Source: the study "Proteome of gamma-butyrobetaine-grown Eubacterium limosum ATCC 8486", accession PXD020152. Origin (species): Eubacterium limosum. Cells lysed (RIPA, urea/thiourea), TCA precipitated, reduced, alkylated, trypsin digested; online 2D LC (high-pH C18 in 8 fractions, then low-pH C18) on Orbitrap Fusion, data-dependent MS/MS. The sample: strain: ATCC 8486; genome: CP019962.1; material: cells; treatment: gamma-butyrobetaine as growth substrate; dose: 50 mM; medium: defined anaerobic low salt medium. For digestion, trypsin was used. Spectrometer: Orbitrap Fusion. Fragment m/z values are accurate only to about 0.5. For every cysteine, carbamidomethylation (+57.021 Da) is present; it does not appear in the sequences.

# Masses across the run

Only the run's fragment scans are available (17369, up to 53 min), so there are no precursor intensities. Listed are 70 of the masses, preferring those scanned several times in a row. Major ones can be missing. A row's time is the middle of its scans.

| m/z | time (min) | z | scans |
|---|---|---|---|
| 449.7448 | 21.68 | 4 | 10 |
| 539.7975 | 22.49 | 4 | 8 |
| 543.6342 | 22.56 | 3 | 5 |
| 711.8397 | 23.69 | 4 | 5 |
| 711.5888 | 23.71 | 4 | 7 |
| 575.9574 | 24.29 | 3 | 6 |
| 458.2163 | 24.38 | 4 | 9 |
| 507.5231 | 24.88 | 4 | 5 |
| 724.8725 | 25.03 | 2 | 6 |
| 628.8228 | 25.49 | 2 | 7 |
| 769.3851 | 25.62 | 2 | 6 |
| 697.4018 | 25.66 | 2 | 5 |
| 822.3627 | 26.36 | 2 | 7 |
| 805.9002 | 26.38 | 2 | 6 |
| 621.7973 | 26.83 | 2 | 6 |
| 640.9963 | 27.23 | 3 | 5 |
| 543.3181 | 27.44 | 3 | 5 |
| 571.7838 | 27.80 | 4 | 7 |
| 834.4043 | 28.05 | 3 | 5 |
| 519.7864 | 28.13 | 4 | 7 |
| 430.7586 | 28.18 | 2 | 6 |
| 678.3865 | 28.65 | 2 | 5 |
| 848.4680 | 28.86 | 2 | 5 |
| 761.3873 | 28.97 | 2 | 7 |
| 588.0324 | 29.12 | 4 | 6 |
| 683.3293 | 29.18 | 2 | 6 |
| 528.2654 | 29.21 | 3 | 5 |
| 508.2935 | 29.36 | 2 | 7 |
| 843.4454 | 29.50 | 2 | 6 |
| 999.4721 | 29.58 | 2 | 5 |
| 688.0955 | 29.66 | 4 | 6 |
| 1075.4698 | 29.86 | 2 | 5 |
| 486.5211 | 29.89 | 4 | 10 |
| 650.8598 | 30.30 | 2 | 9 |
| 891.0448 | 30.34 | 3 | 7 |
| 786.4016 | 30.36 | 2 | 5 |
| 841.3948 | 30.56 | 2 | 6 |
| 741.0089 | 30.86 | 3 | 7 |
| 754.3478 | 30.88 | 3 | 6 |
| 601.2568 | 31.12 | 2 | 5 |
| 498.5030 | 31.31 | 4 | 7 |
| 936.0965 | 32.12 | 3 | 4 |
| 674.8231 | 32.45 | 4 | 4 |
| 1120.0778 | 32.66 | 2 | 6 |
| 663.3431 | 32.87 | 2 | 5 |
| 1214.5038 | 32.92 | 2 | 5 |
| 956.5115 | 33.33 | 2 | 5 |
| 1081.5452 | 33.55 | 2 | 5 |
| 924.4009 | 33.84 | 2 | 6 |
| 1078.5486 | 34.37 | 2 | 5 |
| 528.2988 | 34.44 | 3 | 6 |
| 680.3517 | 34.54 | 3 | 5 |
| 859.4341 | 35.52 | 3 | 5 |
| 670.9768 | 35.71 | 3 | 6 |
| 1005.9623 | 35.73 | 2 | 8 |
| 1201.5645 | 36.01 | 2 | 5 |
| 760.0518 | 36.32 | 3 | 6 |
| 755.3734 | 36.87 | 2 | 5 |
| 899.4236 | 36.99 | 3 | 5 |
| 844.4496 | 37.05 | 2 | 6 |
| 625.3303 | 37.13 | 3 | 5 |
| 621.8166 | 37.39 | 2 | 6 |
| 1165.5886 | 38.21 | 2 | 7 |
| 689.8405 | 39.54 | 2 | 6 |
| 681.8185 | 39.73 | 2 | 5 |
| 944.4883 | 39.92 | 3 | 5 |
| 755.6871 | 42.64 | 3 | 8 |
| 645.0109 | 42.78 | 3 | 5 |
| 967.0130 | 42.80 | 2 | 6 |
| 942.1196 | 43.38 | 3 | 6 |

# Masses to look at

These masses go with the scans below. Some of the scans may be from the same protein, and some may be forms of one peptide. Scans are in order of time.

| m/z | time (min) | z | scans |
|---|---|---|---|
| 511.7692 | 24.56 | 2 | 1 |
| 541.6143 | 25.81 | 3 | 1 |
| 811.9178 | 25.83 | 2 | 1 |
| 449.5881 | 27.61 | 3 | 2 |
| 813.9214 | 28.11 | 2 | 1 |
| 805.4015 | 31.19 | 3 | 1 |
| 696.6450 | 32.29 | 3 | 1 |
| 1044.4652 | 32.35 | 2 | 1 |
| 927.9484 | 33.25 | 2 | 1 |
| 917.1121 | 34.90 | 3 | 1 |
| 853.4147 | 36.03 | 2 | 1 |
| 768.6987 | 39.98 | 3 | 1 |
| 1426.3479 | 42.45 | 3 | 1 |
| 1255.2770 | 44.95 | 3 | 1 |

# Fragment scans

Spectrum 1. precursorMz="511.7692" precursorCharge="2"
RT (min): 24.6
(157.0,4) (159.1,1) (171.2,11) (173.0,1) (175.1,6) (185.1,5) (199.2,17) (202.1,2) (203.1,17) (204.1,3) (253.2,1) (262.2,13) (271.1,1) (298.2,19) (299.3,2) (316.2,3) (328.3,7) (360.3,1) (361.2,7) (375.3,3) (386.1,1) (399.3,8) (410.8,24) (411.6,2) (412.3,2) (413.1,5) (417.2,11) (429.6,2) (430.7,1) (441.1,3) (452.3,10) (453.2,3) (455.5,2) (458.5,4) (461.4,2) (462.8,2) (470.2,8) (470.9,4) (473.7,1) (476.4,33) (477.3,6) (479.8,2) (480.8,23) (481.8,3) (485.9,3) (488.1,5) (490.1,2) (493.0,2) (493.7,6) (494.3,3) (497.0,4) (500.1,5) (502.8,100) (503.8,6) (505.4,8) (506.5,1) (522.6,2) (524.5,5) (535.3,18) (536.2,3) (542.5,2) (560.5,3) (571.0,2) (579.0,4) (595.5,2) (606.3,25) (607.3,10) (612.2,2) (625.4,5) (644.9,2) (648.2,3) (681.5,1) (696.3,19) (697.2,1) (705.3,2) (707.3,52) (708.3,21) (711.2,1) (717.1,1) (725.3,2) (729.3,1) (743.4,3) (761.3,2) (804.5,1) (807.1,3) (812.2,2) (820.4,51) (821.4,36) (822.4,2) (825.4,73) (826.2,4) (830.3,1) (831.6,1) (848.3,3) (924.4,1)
Proposed sequence: TTITACLSR
How sure: secure
Annotation: 502.8: precursor-H2O^2; 707.3: y(6); 820.4: y(7); 606.3: y(5); 410.8: y(7)^2; 708.3: y(6) M+1; 298.2: b(3)-H2O; 535.3: y(4); 203.1: b(2); 262.2: y(2); 417.2: b(4); 607.3: y(5) M+1; 452.3: y(8)-H2O^2; 399.3: b(4)-H2O; 470.2: b(5)-H2O; 185.1: b(2)-H2O; 375.3: y(3); 536.2: y(4) M+1; 848.3: b(8); 648.2: b(6); 743.4: b(7)-H2O; 316.2: b(3); 761.3: b(7)

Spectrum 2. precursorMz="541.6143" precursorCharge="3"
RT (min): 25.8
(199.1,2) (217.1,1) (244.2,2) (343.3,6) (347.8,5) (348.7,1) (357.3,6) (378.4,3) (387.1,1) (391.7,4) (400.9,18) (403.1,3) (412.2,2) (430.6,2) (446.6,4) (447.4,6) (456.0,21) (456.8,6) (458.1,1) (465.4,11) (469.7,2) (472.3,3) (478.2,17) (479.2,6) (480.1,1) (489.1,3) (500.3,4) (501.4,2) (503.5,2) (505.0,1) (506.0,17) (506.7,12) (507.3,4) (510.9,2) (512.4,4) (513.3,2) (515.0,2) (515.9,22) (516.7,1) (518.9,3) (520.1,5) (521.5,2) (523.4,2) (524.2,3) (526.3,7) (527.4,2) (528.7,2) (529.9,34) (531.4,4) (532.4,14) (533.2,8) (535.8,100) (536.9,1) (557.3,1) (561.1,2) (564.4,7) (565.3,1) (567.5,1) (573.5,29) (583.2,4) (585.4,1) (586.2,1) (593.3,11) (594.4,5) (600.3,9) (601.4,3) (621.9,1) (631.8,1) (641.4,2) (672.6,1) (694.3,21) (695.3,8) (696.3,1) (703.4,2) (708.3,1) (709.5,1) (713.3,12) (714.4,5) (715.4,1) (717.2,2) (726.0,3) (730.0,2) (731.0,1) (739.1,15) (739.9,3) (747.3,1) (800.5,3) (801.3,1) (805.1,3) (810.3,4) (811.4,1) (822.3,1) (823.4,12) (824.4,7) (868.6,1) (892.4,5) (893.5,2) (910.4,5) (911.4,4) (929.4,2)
Proposed sequence: KTLEQLSETDPYAK
How sure: secure
Annotation: 535.8: precursor-H2O^3; 573.5: b(10)^2; 515.9: b(9)^2; 456.0: y(8)^2; 694.3: y(6); 400.9: b(7)^2; 478.2: y(4); 739.1: b(13)^2 or y(13)-H2O^2; 506.7: b(9)-H2O^2; 823.4: y(7); 713.3: b(6); 465.4: b(8)^2; 593.3: y(5); 600.3: b(5); 824.4: y(7) M+1; 343.3: b(3); 479.2: y(4) M+1; 910.4: y(8); 594.4: y(5) M+1; 892.4: y(8)-H2O; 714.4: b(6) M+1; 472.3: b(4); 800.5: b(7); 601.4: b(5) M+1; 412.2: y(7)^2; 893.5: y(8)-H2O M+1; 801.3: b(7) M+1

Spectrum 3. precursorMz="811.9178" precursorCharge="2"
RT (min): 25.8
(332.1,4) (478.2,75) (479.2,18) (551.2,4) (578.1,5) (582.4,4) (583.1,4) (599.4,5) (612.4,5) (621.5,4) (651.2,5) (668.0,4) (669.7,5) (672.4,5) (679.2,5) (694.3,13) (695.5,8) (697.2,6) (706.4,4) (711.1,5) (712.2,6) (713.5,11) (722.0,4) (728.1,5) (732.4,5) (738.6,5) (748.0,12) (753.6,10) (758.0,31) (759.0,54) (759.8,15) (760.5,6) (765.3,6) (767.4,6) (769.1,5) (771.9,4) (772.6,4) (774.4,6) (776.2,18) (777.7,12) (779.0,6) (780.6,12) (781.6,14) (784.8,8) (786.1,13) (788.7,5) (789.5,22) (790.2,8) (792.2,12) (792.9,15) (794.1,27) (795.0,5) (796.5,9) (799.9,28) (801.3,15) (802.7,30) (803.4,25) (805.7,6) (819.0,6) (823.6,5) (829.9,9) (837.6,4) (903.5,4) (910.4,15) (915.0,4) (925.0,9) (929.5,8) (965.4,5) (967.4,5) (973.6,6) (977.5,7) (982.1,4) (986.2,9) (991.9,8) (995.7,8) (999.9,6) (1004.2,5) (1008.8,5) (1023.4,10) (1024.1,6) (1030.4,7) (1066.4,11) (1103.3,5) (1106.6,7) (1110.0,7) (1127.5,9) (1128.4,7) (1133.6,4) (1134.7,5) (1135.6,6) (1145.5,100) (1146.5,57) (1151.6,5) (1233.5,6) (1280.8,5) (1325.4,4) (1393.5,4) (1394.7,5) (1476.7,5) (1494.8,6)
The same neutral mass as scan 2, in a different charge state and at about the same time. Recurring here: that scan's b(6), y(4), y(6) and y(8).
Proposed sequence: KTLEQLSETDPYAK
How sure: secure
Annotation: 1145.5: b(10); 478.2: y(4); 1146.5: b(10) M+1; 802.7: precursor-H2O^2; 479.2: y(4) M+1; 910.4: y(8); 694.3: y(6); 748.0: y(13)^2; 713.5: b(6); 1023.4: y(9); 1127.5: b(10)-H2O; 929.5: b(8); 1494.8: y(13); 1151.6: y(10); 582.4: b(5)-H2O; 1133.6: y(10)-H2O

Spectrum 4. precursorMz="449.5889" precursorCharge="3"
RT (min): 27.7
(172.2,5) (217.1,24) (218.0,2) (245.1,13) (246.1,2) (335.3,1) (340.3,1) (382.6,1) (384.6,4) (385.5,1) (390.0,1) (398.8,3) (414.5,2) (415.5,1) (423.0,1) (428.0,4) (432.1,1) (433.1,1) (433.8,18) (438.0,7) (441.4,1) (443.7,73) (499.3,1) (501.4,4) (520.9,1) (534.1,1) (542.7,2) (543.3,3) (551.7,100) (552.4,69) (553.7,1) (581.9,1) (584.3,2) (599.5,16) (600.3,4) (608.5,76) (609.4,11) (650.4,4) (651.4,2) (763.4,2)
Proposed sequence: MLTTHLVLYQK
How sure: secure
Annotation: 551.7: y(9)^2; 608.5: y(10)^2; 443.7: precursor-H2O^3; 217.1: a(2); 599.5: y(10)-H2O^2; 245.1: b(2); 501.4: y(8)^2; 650.4: y(5); 398.8: b(7)^2; 584.3: b(5); 763.4: y(6); 651.4: y(5) M+1

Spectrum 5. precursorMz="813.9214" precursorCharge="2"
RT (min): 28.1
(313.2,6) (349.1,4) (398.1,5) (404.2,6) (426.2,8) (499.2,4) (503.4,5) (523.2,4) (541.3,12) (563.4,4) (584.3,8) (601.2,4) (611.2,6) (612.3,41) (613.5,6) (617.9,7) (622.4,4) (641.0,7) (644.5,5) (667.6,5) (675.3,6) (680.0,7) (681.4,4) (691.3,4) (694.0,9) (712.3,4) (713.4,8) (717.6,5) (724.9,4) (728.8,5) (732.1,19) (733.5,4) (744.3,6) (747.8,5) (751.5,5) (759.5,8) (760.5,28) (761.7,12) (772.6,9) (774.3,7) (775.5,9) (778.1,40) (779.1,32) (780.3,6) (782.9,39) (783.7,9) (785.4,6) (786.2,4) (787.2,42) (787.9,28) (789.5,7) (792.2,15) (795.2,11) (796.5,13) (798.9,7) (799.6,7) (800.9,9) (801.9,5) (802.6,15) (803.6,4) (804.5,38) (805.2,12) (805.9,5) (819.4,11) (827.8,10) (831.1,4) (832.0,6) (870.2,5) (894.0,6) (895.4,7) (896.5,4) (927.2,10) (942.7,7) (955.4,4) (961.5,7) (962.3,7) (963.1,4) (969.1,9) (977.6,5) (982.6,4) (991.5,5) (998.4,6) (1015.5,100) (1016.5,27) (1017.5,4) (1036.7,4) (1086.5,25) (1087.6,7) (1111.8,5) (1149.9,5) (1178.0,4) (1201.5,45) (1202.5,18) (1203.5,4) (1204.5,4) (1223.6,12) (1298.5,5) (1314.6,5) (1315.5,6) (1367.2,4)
Proposed sequence: GIAALDAPVSGGDVGAEK
How sure: secure
Annotation: 1015.5: y(11); 1201.5: y(13); 612.3: b(7); 804.5: precursor-H2O^2; 1016.5: y(11) M+1; 1086.5: y(12); 1202.5: y(13) M+1; 1223.6: b(14); 541.3: b(6); 819.4: y(9); 426.2: b(5); 584.3: a(7); 1087.6: y(12) M+1; 895.4: b(10); 613.5: b(7) M+1; 998.4: y(11)-NH3; 675.3: y(7); 404.2: y(4); 313.2: b(4); 1314.6: y(14); 503.4: y(5); 991.5: b(12)-H2O; 681.4: a(8); 896.5: b(10) M+1; 691.3: b(8)-H2O

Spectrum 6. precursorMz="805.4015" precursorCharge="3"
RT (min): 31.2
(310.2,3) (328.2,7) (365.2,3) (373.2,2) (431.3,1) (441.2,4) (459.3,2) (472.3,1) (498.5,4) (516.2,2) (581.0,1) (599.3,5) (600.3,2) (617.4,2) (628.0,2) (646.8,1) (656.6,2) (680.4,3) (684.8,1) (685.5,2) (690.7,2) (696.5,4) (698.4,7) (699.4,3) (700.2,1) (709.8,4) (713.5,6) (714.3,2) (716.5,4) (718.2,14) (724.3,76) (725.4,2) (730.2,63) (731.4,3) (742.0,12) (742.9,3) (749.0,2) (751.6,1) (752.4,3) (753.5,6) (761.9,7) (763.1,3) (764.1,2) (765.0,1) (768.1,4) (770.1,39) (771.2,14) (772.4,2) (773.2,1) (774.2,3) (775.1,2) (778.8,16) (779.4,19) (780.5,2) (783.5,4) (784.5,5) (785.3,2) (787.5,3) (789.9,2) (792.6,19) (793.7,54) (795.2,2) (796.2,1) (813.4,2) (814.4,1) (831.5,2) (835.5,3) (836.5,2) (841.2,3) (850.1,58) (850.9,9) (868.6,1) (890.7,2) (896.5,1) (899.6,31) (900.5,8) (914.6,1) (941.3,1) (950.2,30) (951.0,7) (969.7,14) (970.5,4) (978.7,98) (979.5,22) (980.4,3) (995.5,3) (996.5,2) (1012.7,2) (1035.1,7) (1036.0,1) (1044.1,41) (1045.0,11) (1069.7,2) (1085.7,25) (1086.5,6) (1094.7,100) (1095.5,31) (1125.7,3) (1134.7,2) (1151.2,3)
Proposed sequence: LLTMGTVDTGGGGCVCPEHVLLK
How sure: secure
Annotation: 1094.7: y(9) or y(21)^2; 978.7: y(19)^2; 730.2: y(21)^3; 850.1: y(16)^2; 1044.1: y(20)^2; 899.6: y(17)^2; 950.2: y(18)^2; 792.6: y(15)^2; 969.7: y(19)-H2O^2; 742.0: y(14)^2; 698.4: b(7)-H2O; 328.2: b(3); 713.5: y(13)^2; 599.3: b(6)-H2O; 441.2: b(4)-H2O; 716.5: b(7); 995.5: y(8); 835.5: y(7); 1151.2: y(22)^2; 310.2: b(3)-H2O; 699.4: b(7)-H2O M+1; 516.2: b(5); 813.4: b(8)-H2O; 459.3: b(4); 656.6: y(11)^2; 617.4: b(6); 831.5: b(8); 600.3: b(6)-H2O M+1; 996.5: y(8) M+1; 814.4: b(8)-H2O M+1

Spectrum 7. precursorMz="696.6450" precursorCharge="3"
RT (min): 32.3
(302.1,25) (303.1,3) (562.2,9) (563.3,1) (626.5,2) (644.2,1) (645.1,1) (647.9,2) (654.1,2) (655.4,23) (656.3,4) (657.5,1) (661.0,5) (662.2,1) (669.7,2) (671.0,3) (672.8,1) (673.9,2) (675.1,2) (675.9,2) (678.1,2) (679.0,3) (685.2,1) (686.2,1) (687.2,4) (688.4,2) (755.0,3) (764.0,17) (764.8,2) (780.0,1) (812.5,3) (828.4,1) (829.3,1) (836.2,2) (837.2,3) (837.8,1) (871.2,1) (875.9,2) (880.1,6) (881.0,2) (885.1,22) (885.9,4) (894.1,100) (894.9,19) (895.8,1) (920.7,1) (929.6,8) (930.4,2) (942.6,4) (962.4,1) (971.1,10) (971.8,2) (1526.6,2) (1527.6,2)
Proposed sequence: TESVIDGWGDTHVEPYPGE
How sure: secure
Annotation: 894.1: b(16)^2; 302.1: y(3); 885.1: b(16)-H2O^2; 764.0: b(14)^2; 971.1: b(18)^2; 562.2: y(5); 929.6: y(17)^2; 942.6: b(17)^2; 755.0: b(14)-H2O^2; 812.5: b(15)^2; 563.3: y(5) M+1

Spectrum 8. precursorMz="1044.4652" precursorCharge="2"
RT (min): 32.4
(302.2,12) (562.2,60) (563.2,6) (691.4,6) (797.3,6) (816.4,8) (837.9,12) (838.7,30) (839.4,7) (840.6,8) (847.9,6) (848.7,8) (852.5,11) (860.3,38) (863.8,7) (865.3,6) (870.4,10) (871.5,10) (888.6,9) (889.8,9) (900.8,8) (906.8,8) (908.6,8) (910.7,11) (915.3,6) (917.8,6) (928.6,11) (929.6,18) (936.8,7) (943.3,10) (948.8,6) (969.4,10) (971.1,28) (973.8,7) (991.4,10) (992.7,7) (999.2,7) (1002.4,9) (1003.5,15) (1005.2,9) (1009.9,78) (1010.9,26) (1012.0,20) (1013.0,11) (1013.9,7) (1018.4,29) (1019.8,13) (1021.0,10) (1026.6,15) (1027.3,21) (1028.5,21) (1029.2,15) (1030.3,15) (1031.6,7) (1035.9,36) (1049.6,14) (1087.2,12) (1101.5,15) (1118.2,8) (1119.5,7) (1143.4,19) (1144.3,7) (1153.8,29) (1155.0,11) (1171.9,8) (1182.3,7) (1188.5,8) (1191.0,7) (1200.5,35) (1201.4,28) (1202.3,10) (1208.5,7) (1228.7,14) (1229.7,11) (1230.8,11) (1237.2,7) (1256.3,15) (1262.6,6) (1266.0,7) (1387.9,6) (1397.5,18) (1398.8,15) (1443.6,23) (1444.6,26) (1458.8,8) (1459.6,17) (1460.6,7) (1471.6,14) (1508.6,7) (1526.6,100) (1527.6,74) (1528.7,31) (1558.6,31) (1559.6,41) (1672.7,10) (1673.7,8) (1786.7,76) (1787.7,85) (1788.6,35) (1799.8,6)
Same neutral mass as scan 7, at another charge and at about the same time. The peaks in common include that scan's b(18)^2, y(3), y(5) and y(17)^2.
Proposed sequence: TESVIDGWGDTHVEPYPGE
How sure: secure
Annotation: 1526.6: b(14); 1787.7: b(16) M+1; 1786.7: b(16); 1527.6: b(14) M+1; 562.2: y(5); 860.3: a(8); 1200.5: y(11); 1558.6: y(14); 1201.4: y(11) M+1; 971.1: b(18)^2; 1443.6: y(13); 1143.4: y(10); 1397.5: b(13); 929.6: y(17)^2; 302.2: y(3); 870.4: b(8)-H2O; 888.6: b(8); 1144.3: y(10) M+1; 1182.3: y(11)-H2O; 1508.6: b(14)-H2O; 691.4: y(6); 563.2: y(5) M+1

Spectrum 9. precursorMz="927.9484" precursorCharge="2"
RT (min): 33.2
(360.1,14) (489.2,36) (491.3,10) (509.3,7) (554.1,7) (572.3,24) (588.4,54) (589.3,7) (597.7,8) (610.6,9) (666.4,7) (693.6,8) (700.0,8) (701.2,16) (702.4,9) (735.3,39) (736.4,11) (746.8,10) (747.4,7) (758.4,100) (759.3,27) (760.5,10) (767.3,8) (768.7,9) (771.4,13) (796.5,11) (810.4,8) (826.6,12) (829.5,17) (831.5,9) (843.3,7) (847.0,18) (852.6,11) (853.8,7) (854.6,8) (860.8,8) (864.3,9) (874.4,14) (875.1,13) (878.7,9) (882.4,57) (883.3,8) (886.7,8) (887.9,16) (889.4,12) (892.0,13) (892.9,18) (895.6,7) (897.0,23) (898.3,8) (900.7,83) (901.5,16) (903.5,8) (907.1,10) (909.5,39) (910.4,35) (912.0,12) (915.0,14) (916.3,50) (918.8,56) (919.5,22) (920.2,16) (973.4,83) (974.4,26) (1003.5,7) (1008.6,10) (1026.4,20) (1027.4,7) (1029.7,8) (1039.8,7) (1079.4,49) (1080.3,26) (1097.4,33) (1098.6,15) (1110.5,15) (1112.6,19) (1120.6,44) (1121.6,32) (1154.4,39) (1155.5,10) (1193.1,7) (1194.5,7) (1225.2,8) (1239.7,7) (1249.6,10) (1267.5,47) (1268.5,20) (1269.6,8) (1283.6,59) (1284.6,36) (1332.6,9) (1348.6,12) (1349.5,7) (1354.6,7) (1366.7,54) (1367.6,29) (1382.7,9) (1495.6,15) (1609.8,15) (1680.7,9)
Proposed sequence: DVEEVYFGSAGIVENAR
How sure: secure
Annotation: 758.4: y(7); 973.4: y(10); 1283.6: y(12); 882.4: b(7); 918.8: precursor-H2O^2; 1366.7: b(13); 588.4: y(5); 916.3: y(9); 1079.4: b(10)-H2O; 1267.5: b(12); 1120.6: y(11); 735.3: b(6); 1154.4: b(11); 1284.6: y(12) M+1; 489.2: y(4); 1097.4: b(10); 1121.6: y(11) M+1; 1367.6: b(13) M+1; 759.3: y(7) M+1; 1080.3: b(10)-H2O M+1; 974.4: y(10) M+1; 572.3: b(5); 1026.4: b(9); 1268.5: b(12) M+1; 829.5: y(8); 1495.6: b(14); 1609.8: b(15); 1098.6: b(10) M+1; 360.1: y(3); 1348.6: b(13)-H2O; 736.4: b(6) M+1; 1249.6: b(12)-H2O; 1155.5: b(11) M+1; 864.3: b(7)-H2O; 1680.7: b(16); 1382.7: y(13); 883.3: b(7) M+1; 589.3: y(5) M+1; 747.4: y(14)-H2O^2; 554.1: b(5)-H2O; 1349.5: b(13)-H2O M+1; 1027.4: b(9) M+1

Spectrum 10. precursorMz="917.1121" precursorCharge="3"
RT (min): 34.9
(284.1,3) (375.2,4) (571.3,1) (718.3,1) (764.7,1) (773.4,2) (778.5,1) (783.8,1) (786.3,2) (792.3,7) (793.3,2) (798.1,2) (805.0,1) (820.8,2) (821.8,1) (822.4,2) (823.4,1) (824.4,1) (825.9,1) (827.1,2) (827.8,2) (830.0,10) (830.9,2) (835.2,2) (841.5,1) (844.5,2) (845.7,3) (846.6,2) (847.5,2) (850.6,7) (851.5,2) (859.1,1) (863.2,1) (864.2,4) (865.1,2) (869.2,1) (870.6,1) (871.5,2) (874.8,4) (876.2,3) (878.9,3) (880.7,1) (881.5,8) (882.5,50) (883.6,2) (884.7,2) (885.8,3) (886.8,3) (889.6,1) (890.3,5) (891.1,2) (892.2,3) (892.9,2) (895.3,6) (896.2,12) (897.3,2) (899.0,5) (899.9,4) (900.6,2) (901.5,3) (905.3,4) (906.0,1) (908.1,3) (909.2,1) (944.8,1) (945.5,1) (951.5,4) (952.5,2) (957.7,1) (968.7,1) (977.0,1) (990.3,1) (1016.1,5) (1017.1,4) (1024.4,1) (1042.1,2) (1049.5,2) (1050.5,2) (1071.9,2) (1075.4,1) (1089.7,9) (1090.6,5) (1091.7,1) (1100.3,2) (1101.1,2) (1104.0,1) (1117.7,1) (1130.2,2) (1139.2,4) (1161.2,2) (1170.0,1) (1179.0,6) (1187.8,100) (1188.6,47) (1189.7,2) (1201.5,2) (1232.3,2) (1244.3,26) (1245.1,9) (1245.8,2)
Proposed sequence: TCLPVFEAMGTNIIYEGGPGAGQHTK with an M+1 precursor
How sure: probable
Annotation: 1187.8: y(23)^2; 1244.3: y(24)^2; 830.0: y(24)^3; 1089.7: y(21)^2; 850.6: y(17)^2; 1016.1: y(20)^2; 1139.2: y(22)^2; 375.2: b(3); 951.5: y(19)^2; 1049.5: b(9)

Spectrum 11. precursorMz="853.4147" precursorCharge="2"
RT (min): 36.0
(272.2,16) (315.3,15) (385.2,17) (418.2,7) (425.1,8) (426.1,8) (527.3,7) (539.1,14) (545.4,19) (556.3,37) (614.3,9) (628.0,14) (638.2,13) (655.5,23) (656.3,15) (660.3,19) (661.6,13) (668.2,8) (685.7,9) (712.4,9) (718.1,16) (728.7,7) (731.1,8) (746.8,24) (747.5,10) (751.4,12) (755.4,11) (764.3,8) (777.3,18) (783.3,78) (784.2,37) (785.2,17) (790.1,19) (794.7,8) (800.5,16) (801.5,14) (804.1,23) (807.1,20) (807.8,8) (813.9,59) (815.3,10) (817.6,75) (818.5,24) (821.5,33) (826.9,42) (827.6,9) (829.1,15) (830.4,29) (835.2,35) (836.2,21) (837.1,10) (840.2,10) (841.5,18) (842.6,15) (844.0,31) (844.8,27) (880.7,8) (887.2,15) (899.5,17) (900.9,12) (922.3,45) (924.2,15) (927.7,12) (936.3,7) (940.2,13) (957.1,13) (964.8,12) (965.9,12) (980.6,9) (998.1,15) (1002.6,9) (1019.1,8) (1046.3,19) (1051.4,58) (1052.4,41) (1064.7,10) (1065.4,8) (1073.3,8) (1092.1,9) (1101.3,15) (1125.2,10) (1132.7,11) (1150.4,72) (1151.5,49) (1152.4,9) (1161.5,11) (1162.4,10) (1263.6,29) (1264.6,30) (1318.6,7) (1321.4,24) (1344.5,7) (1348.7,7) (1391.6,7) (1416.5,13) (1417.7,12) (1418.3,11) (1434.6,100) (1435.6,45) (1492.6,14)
Proposed sequence: NVTQIVEDFDCLPR
How sure: secure
Annotation: 1434.6: b(12); 1150.4: y(9); 1051.4: y(8); 1151.5: y(9) M+1; 1435.6: b(12) M+1; 922.3: y(7); 1052.4: y(8) M+1; 556.3: b(5); 844.0: precursor-H2O^2; 1263.6: y(10); 746.8: y(12)^2; 1321.4: b(11); 655.5: b(6); 545.4: y(4); 1046.3: b(9); 660.3: y(5); 385.2: y(3); 899.5: b(8); 272.2: y(2); 315.3: b(3); 1492.6: y(12); 539.1: b(5)-NH3; 638.2: b(6)-NH3; 1161.5: b(10); 1162.4: b(10) M+1; 426.1: b(4)-NH3; 425.1: b(4)-H2O; 527.3: y(4)-H2O; 1391.6: y(11)

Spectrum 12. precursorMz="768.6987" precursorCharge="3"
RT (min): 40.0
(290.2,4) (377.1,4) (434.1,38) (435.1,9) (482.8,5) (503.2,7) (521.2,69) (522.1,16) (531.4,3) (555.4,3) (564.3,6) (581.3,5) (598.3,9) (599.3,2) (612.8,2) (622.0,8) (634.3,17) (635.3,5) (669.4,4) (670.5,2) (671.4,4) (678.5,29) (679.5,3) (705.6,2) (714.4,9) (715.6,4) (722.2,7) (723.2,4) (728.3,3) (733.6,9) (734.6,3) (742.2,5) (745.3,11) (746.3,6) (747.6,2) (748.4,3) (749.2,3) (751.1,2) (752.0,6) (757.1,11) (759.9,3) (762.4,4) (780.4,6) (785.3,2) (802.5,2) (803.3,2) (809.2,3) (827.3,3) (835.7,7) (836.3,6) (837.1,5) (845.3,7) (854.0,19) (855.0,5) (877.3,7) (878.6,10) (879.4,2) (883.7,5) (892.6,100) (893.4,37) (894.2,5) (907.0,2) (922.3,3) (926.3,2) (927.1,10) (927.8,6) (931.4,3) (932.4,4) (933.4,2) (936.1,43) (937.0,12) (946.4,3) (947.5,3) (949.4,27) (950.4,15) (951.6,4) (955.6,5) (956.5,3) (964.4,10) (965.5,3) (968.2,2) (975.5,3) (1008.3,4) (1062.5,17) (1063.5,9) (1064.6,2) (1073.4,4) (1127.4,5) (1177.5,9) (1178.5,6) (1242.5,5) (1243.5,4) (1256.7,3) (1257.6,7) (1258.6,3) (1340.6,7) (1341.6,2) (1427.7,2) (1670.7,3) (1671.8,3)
Proposed sequence: IGAENIFGFLDYSDQISGSDR
How sure: secure
Annotation: 892.6: b(16)^2; 521.2: y(5); 936.1: b(17)^2; 434.1: y(4); 678.5: y(12)^2; 949.4: b(9); 854.0: y(15)^2; 1062.5: b(10); 634.3: y(6); 522.1: y(5) M+1; 950.4: b(9) M+1; 745.3: b(7); 927.1: b(17)-H2O^2; 964.4: y(9); 598.3: b(6); 1177.5: b(11); 435.1: y(4) M+1; 714.4: b(13)^2; 1063.5: b(10) M+1; 622.0: y(11)^2; 1340.6: b(12); 877.3: y(8); 503.2: y(5)-H2O; 564.3: y(10)^2; 780.4: y(14)^2; 1178.5: b(11) M+1; 746.3: b(7) M+1; 1127.4: y(10); 635.3: y(6) M+1; 1242.5: y(11); 762.4: y(7); 377.1: y(3); 932.4: b(9)-NH3; 1243.5: y(11) M+1; 290.2: y(2); 1671.8: b(15) M+1; 965.5: y(9) M+1; 931.4: b(9)-H2O; 1670.7: b(15); 728.3: b(7)-NH3; 946.4: y(9)-H2O; 1427.7: b(13); 599.3: b(6) M+1; 933.4: b(9)-NH3 M+1; 1341.6: b(12) M+1; 785.3: b(8)-NH3; 802.5: b(8)

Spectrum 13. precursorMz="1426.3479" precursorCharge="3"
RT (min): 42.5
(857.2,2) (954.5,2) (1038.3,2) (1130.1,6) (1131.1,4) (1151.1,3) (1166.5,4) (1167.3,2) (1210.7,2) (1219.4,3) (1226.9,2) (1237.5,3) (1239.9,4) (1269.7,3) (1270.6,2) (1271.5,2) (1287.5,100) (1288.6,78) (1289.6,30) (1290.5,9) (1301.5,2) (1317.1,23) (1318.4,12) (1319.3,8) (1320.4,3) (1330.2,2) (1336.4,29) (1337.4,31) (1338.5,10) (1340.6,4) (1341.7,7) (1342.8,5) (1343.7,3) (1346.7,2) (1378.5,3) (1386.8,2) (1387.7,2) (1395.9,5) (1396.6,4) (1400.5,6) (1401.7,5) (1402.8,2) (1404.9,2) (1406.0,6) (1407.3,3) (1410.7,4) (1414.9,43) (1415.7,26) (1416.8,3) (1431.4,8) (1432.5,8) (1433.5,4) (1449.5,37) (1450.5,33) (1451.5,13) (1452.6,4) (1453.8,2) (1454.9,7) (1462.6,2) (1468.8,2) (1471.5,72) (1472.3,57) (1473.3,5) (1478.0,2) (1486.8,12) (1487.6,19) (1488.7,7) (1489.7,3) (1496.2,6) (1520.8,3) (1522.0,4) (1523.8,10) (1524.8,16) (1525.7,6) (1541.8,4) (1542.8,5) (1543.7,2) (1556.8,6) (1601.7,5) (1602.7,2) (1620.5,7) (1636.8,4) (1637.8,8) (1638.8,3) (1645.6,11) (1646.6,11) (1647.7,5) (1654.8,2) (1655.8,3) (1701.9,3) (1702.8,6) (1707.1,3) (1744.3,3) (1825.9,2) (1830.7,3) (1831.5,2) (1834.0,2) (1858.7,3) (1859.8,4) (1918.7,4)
Proposed sequence: SEDGCYYYQAVLPVGQSTPALFTELSIPETWGNEIVDK
How sure: probable
Annotation: 1287.5: y(11); 1288.6: y(11) M+1; 1471.5: y(27)^2; 1414.9: y(26)^2; 1449.5: b(12); 1450.5: b(12) M+1; 1336.4: b(11); 1317.1: y(24)^2; 1487.6: y(13); 1486.8: b(27)-H2O^2; 1318.4: b(11)-H2O; 1646.6: b(14) M+1; 1645.6: b(14); 1319.3: b(11)-H2O M+1; 1488.7: y(13) M+1; 1400.5: y(12); 1130.1: y(20)^2; 1401.7: y(12) M+1; 1166.5: b(9); 1520.8: y(28)^2; 1701.9: y(31)^2; 1237.5: b(10); 1038.3: b(8); 857.2: b(7)-H2O; 1167.3: b(9) M+1

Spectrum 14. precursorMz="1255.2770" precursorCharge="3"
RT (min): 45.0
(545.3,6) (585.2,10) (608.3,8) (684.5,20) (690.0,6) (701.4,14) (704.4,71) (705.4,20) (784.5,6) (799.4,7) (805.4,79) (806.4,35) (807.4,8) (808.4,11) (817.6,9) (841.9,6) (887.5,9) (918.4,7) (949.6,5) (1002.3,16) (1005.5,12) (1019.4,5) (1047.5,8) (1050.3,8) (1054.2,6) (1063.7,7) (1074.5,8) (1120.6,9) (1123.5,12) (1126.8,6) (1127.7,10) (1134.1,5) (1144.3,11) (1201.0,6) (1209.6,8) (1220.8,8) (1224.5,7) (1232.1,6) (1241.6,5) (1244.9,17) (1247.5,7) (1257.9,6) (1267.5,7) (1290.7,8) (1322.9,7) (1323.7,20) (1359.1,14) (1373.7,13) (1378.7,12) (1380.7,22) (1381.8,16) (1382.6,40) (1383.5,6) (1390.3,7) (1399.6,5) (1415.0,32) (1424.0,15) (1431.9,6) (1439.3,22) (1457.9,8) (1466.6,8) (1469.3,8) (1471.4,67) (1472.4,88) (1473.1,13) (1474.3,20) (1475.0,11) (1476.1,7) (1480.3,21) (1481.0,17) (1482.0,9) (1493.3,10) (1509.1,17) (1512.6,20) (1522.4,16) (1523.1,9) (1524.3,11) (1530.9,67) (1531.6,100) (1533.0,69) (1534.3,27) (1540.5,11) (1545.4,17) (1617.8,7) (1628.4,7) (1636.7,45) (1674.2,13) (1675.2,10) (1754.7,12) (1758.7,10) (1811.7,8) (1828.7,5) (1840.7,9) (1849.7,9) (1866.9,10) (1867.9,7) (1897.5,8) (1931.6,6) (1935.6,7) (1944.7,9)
Proposed sequence: GFNVLAVDADPDANLGLALGMSEEMIDSITPISEMK
How sure: probable
Annotation: 805.4: y(7); 704.4: y(6); 1471.4: b(29)-H2O^2; 1530.9: b(30)^2; 1382.6: b(14)-NH3; 806.4: y(7) M+1; 1415.0: b(28)-H2O^2; 1439.3: y(27)^2; 1480.3: b(29)^2; 1512.6: b(15); 705.4: y(6) M+1; 1002.3: b(10); 1424.0: b(28)^2; 701.4: b(7); 1674.2: y(32)^2; 1005.5: y(9); 1475.0: y(28)^2; 585.2: b(6)-NH3; 1866.9: b(19); 1120.6: y(10); 1840.7: y(16); 887.5: b(9); 799.4: b(8)-NH3; 918.4: y(8); 1867.9: b(19) M+1; 1322.9: b(26)^2; 1383.5: b(14)-NH3 M+1; 949.6: y(17)^2; 1399.6: b(14)

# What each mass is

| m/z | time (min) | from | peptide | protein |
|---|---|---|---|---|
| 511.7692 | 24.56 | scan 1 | TTITACLSR | Carbon monoxide dehydrogenase (A0AAC9W347) |
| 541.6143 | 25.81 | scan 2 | KTLEQLSETDPYAK | Nitroreductase family protein (A0AAC9QWV9) |
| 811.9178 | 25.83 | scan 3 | KTLEQLSETDPYAK | Nitroreductase family protein (A0AAC9QWV9) |
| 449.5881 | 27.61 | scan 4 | MLTTHLVLYQK | Carbon monoxide dehydrogenase (A0AAC9W347) |
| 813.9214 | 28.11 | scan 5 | GIAALDAPVSGGDVGAEK | NAD(P)-dependent oxidoreductase (A0ABT5UNL6) |
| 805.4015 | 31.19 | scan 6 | LLTMGTVDTGGGGCVCPEHVLLK | Carbon monoxide dehydrogenase (A0AAC9W347) |
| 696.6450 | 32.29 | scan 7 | TESVIDGWGDTHVEPYPGE | SipW-dependent-type signal peptide-containing protein (A0AAC9QU49) |
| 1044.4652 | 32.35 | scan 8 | TESVIDGWGDTHVEPYPGE | SipW-dependent-type signal peptide-containing protein (A0AAC9QU49) |
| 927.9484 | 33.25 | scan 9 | DVEEVYFGSAGIVENAR | NAD(P)-dependent oxidoreductase (A0ABT5UNL6) |
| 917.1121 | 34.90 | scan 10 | TCLPVFEAMGTNIIYEGGPGAGQHTK with an M+1 precursor | NAD(P)-dependent oxidoreductase (A0ABT5UNL6) |
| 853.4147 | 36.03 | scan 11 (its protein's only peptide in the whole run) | NVTQIVEDFDCLPR | 2-hydroxyglutaryl-CoA dehydratase (A0AAC9W400) (rests on one peptide) |
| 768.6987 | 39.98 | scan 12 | IGAENIFGFLDYSDQISGSDR | Carbon monoxide dehydrogenase (A0AAC9W347) |
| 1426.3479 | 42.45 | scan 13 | SEDGCYYYQAVLPVGQSTPALFTELSIPETWGNEIVDK | SipW-dependent-type signal peptide-containing protein (A0AAC9QU49) |
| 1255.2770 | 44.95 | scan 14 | GFNVLAVDADPDANLGLALGMSEEMIDSITPISEMK | Carbon monoxide dehydrogenase (A0AAC9W347) |

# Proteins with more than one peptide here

- Scans 1, 4, 6, 12 and 14: 5 peptides of Carbon monoxide dehydrogenase (B2M23_08405, A0AAC9W347). These scans cover residues 14-22, 28-63, 103-136 and 210-230 of its 260 residues.
- Scans 5, 9 and 10: 3 peptides of NAD(P)-dependent oxidoreductase (PTZ04_04320, A0ABT5UNL6). These scans cover residues 69-85, 112-129 and 145-170 of its 286 residues.
- Scans 7, 8 and 13: 2 peptides of SipW-dependent-type signal peptide-containing protein (B2M23_09165, A0AAC9QU49). These scans cover residues 110-147 and 168-186 of its 186 residues.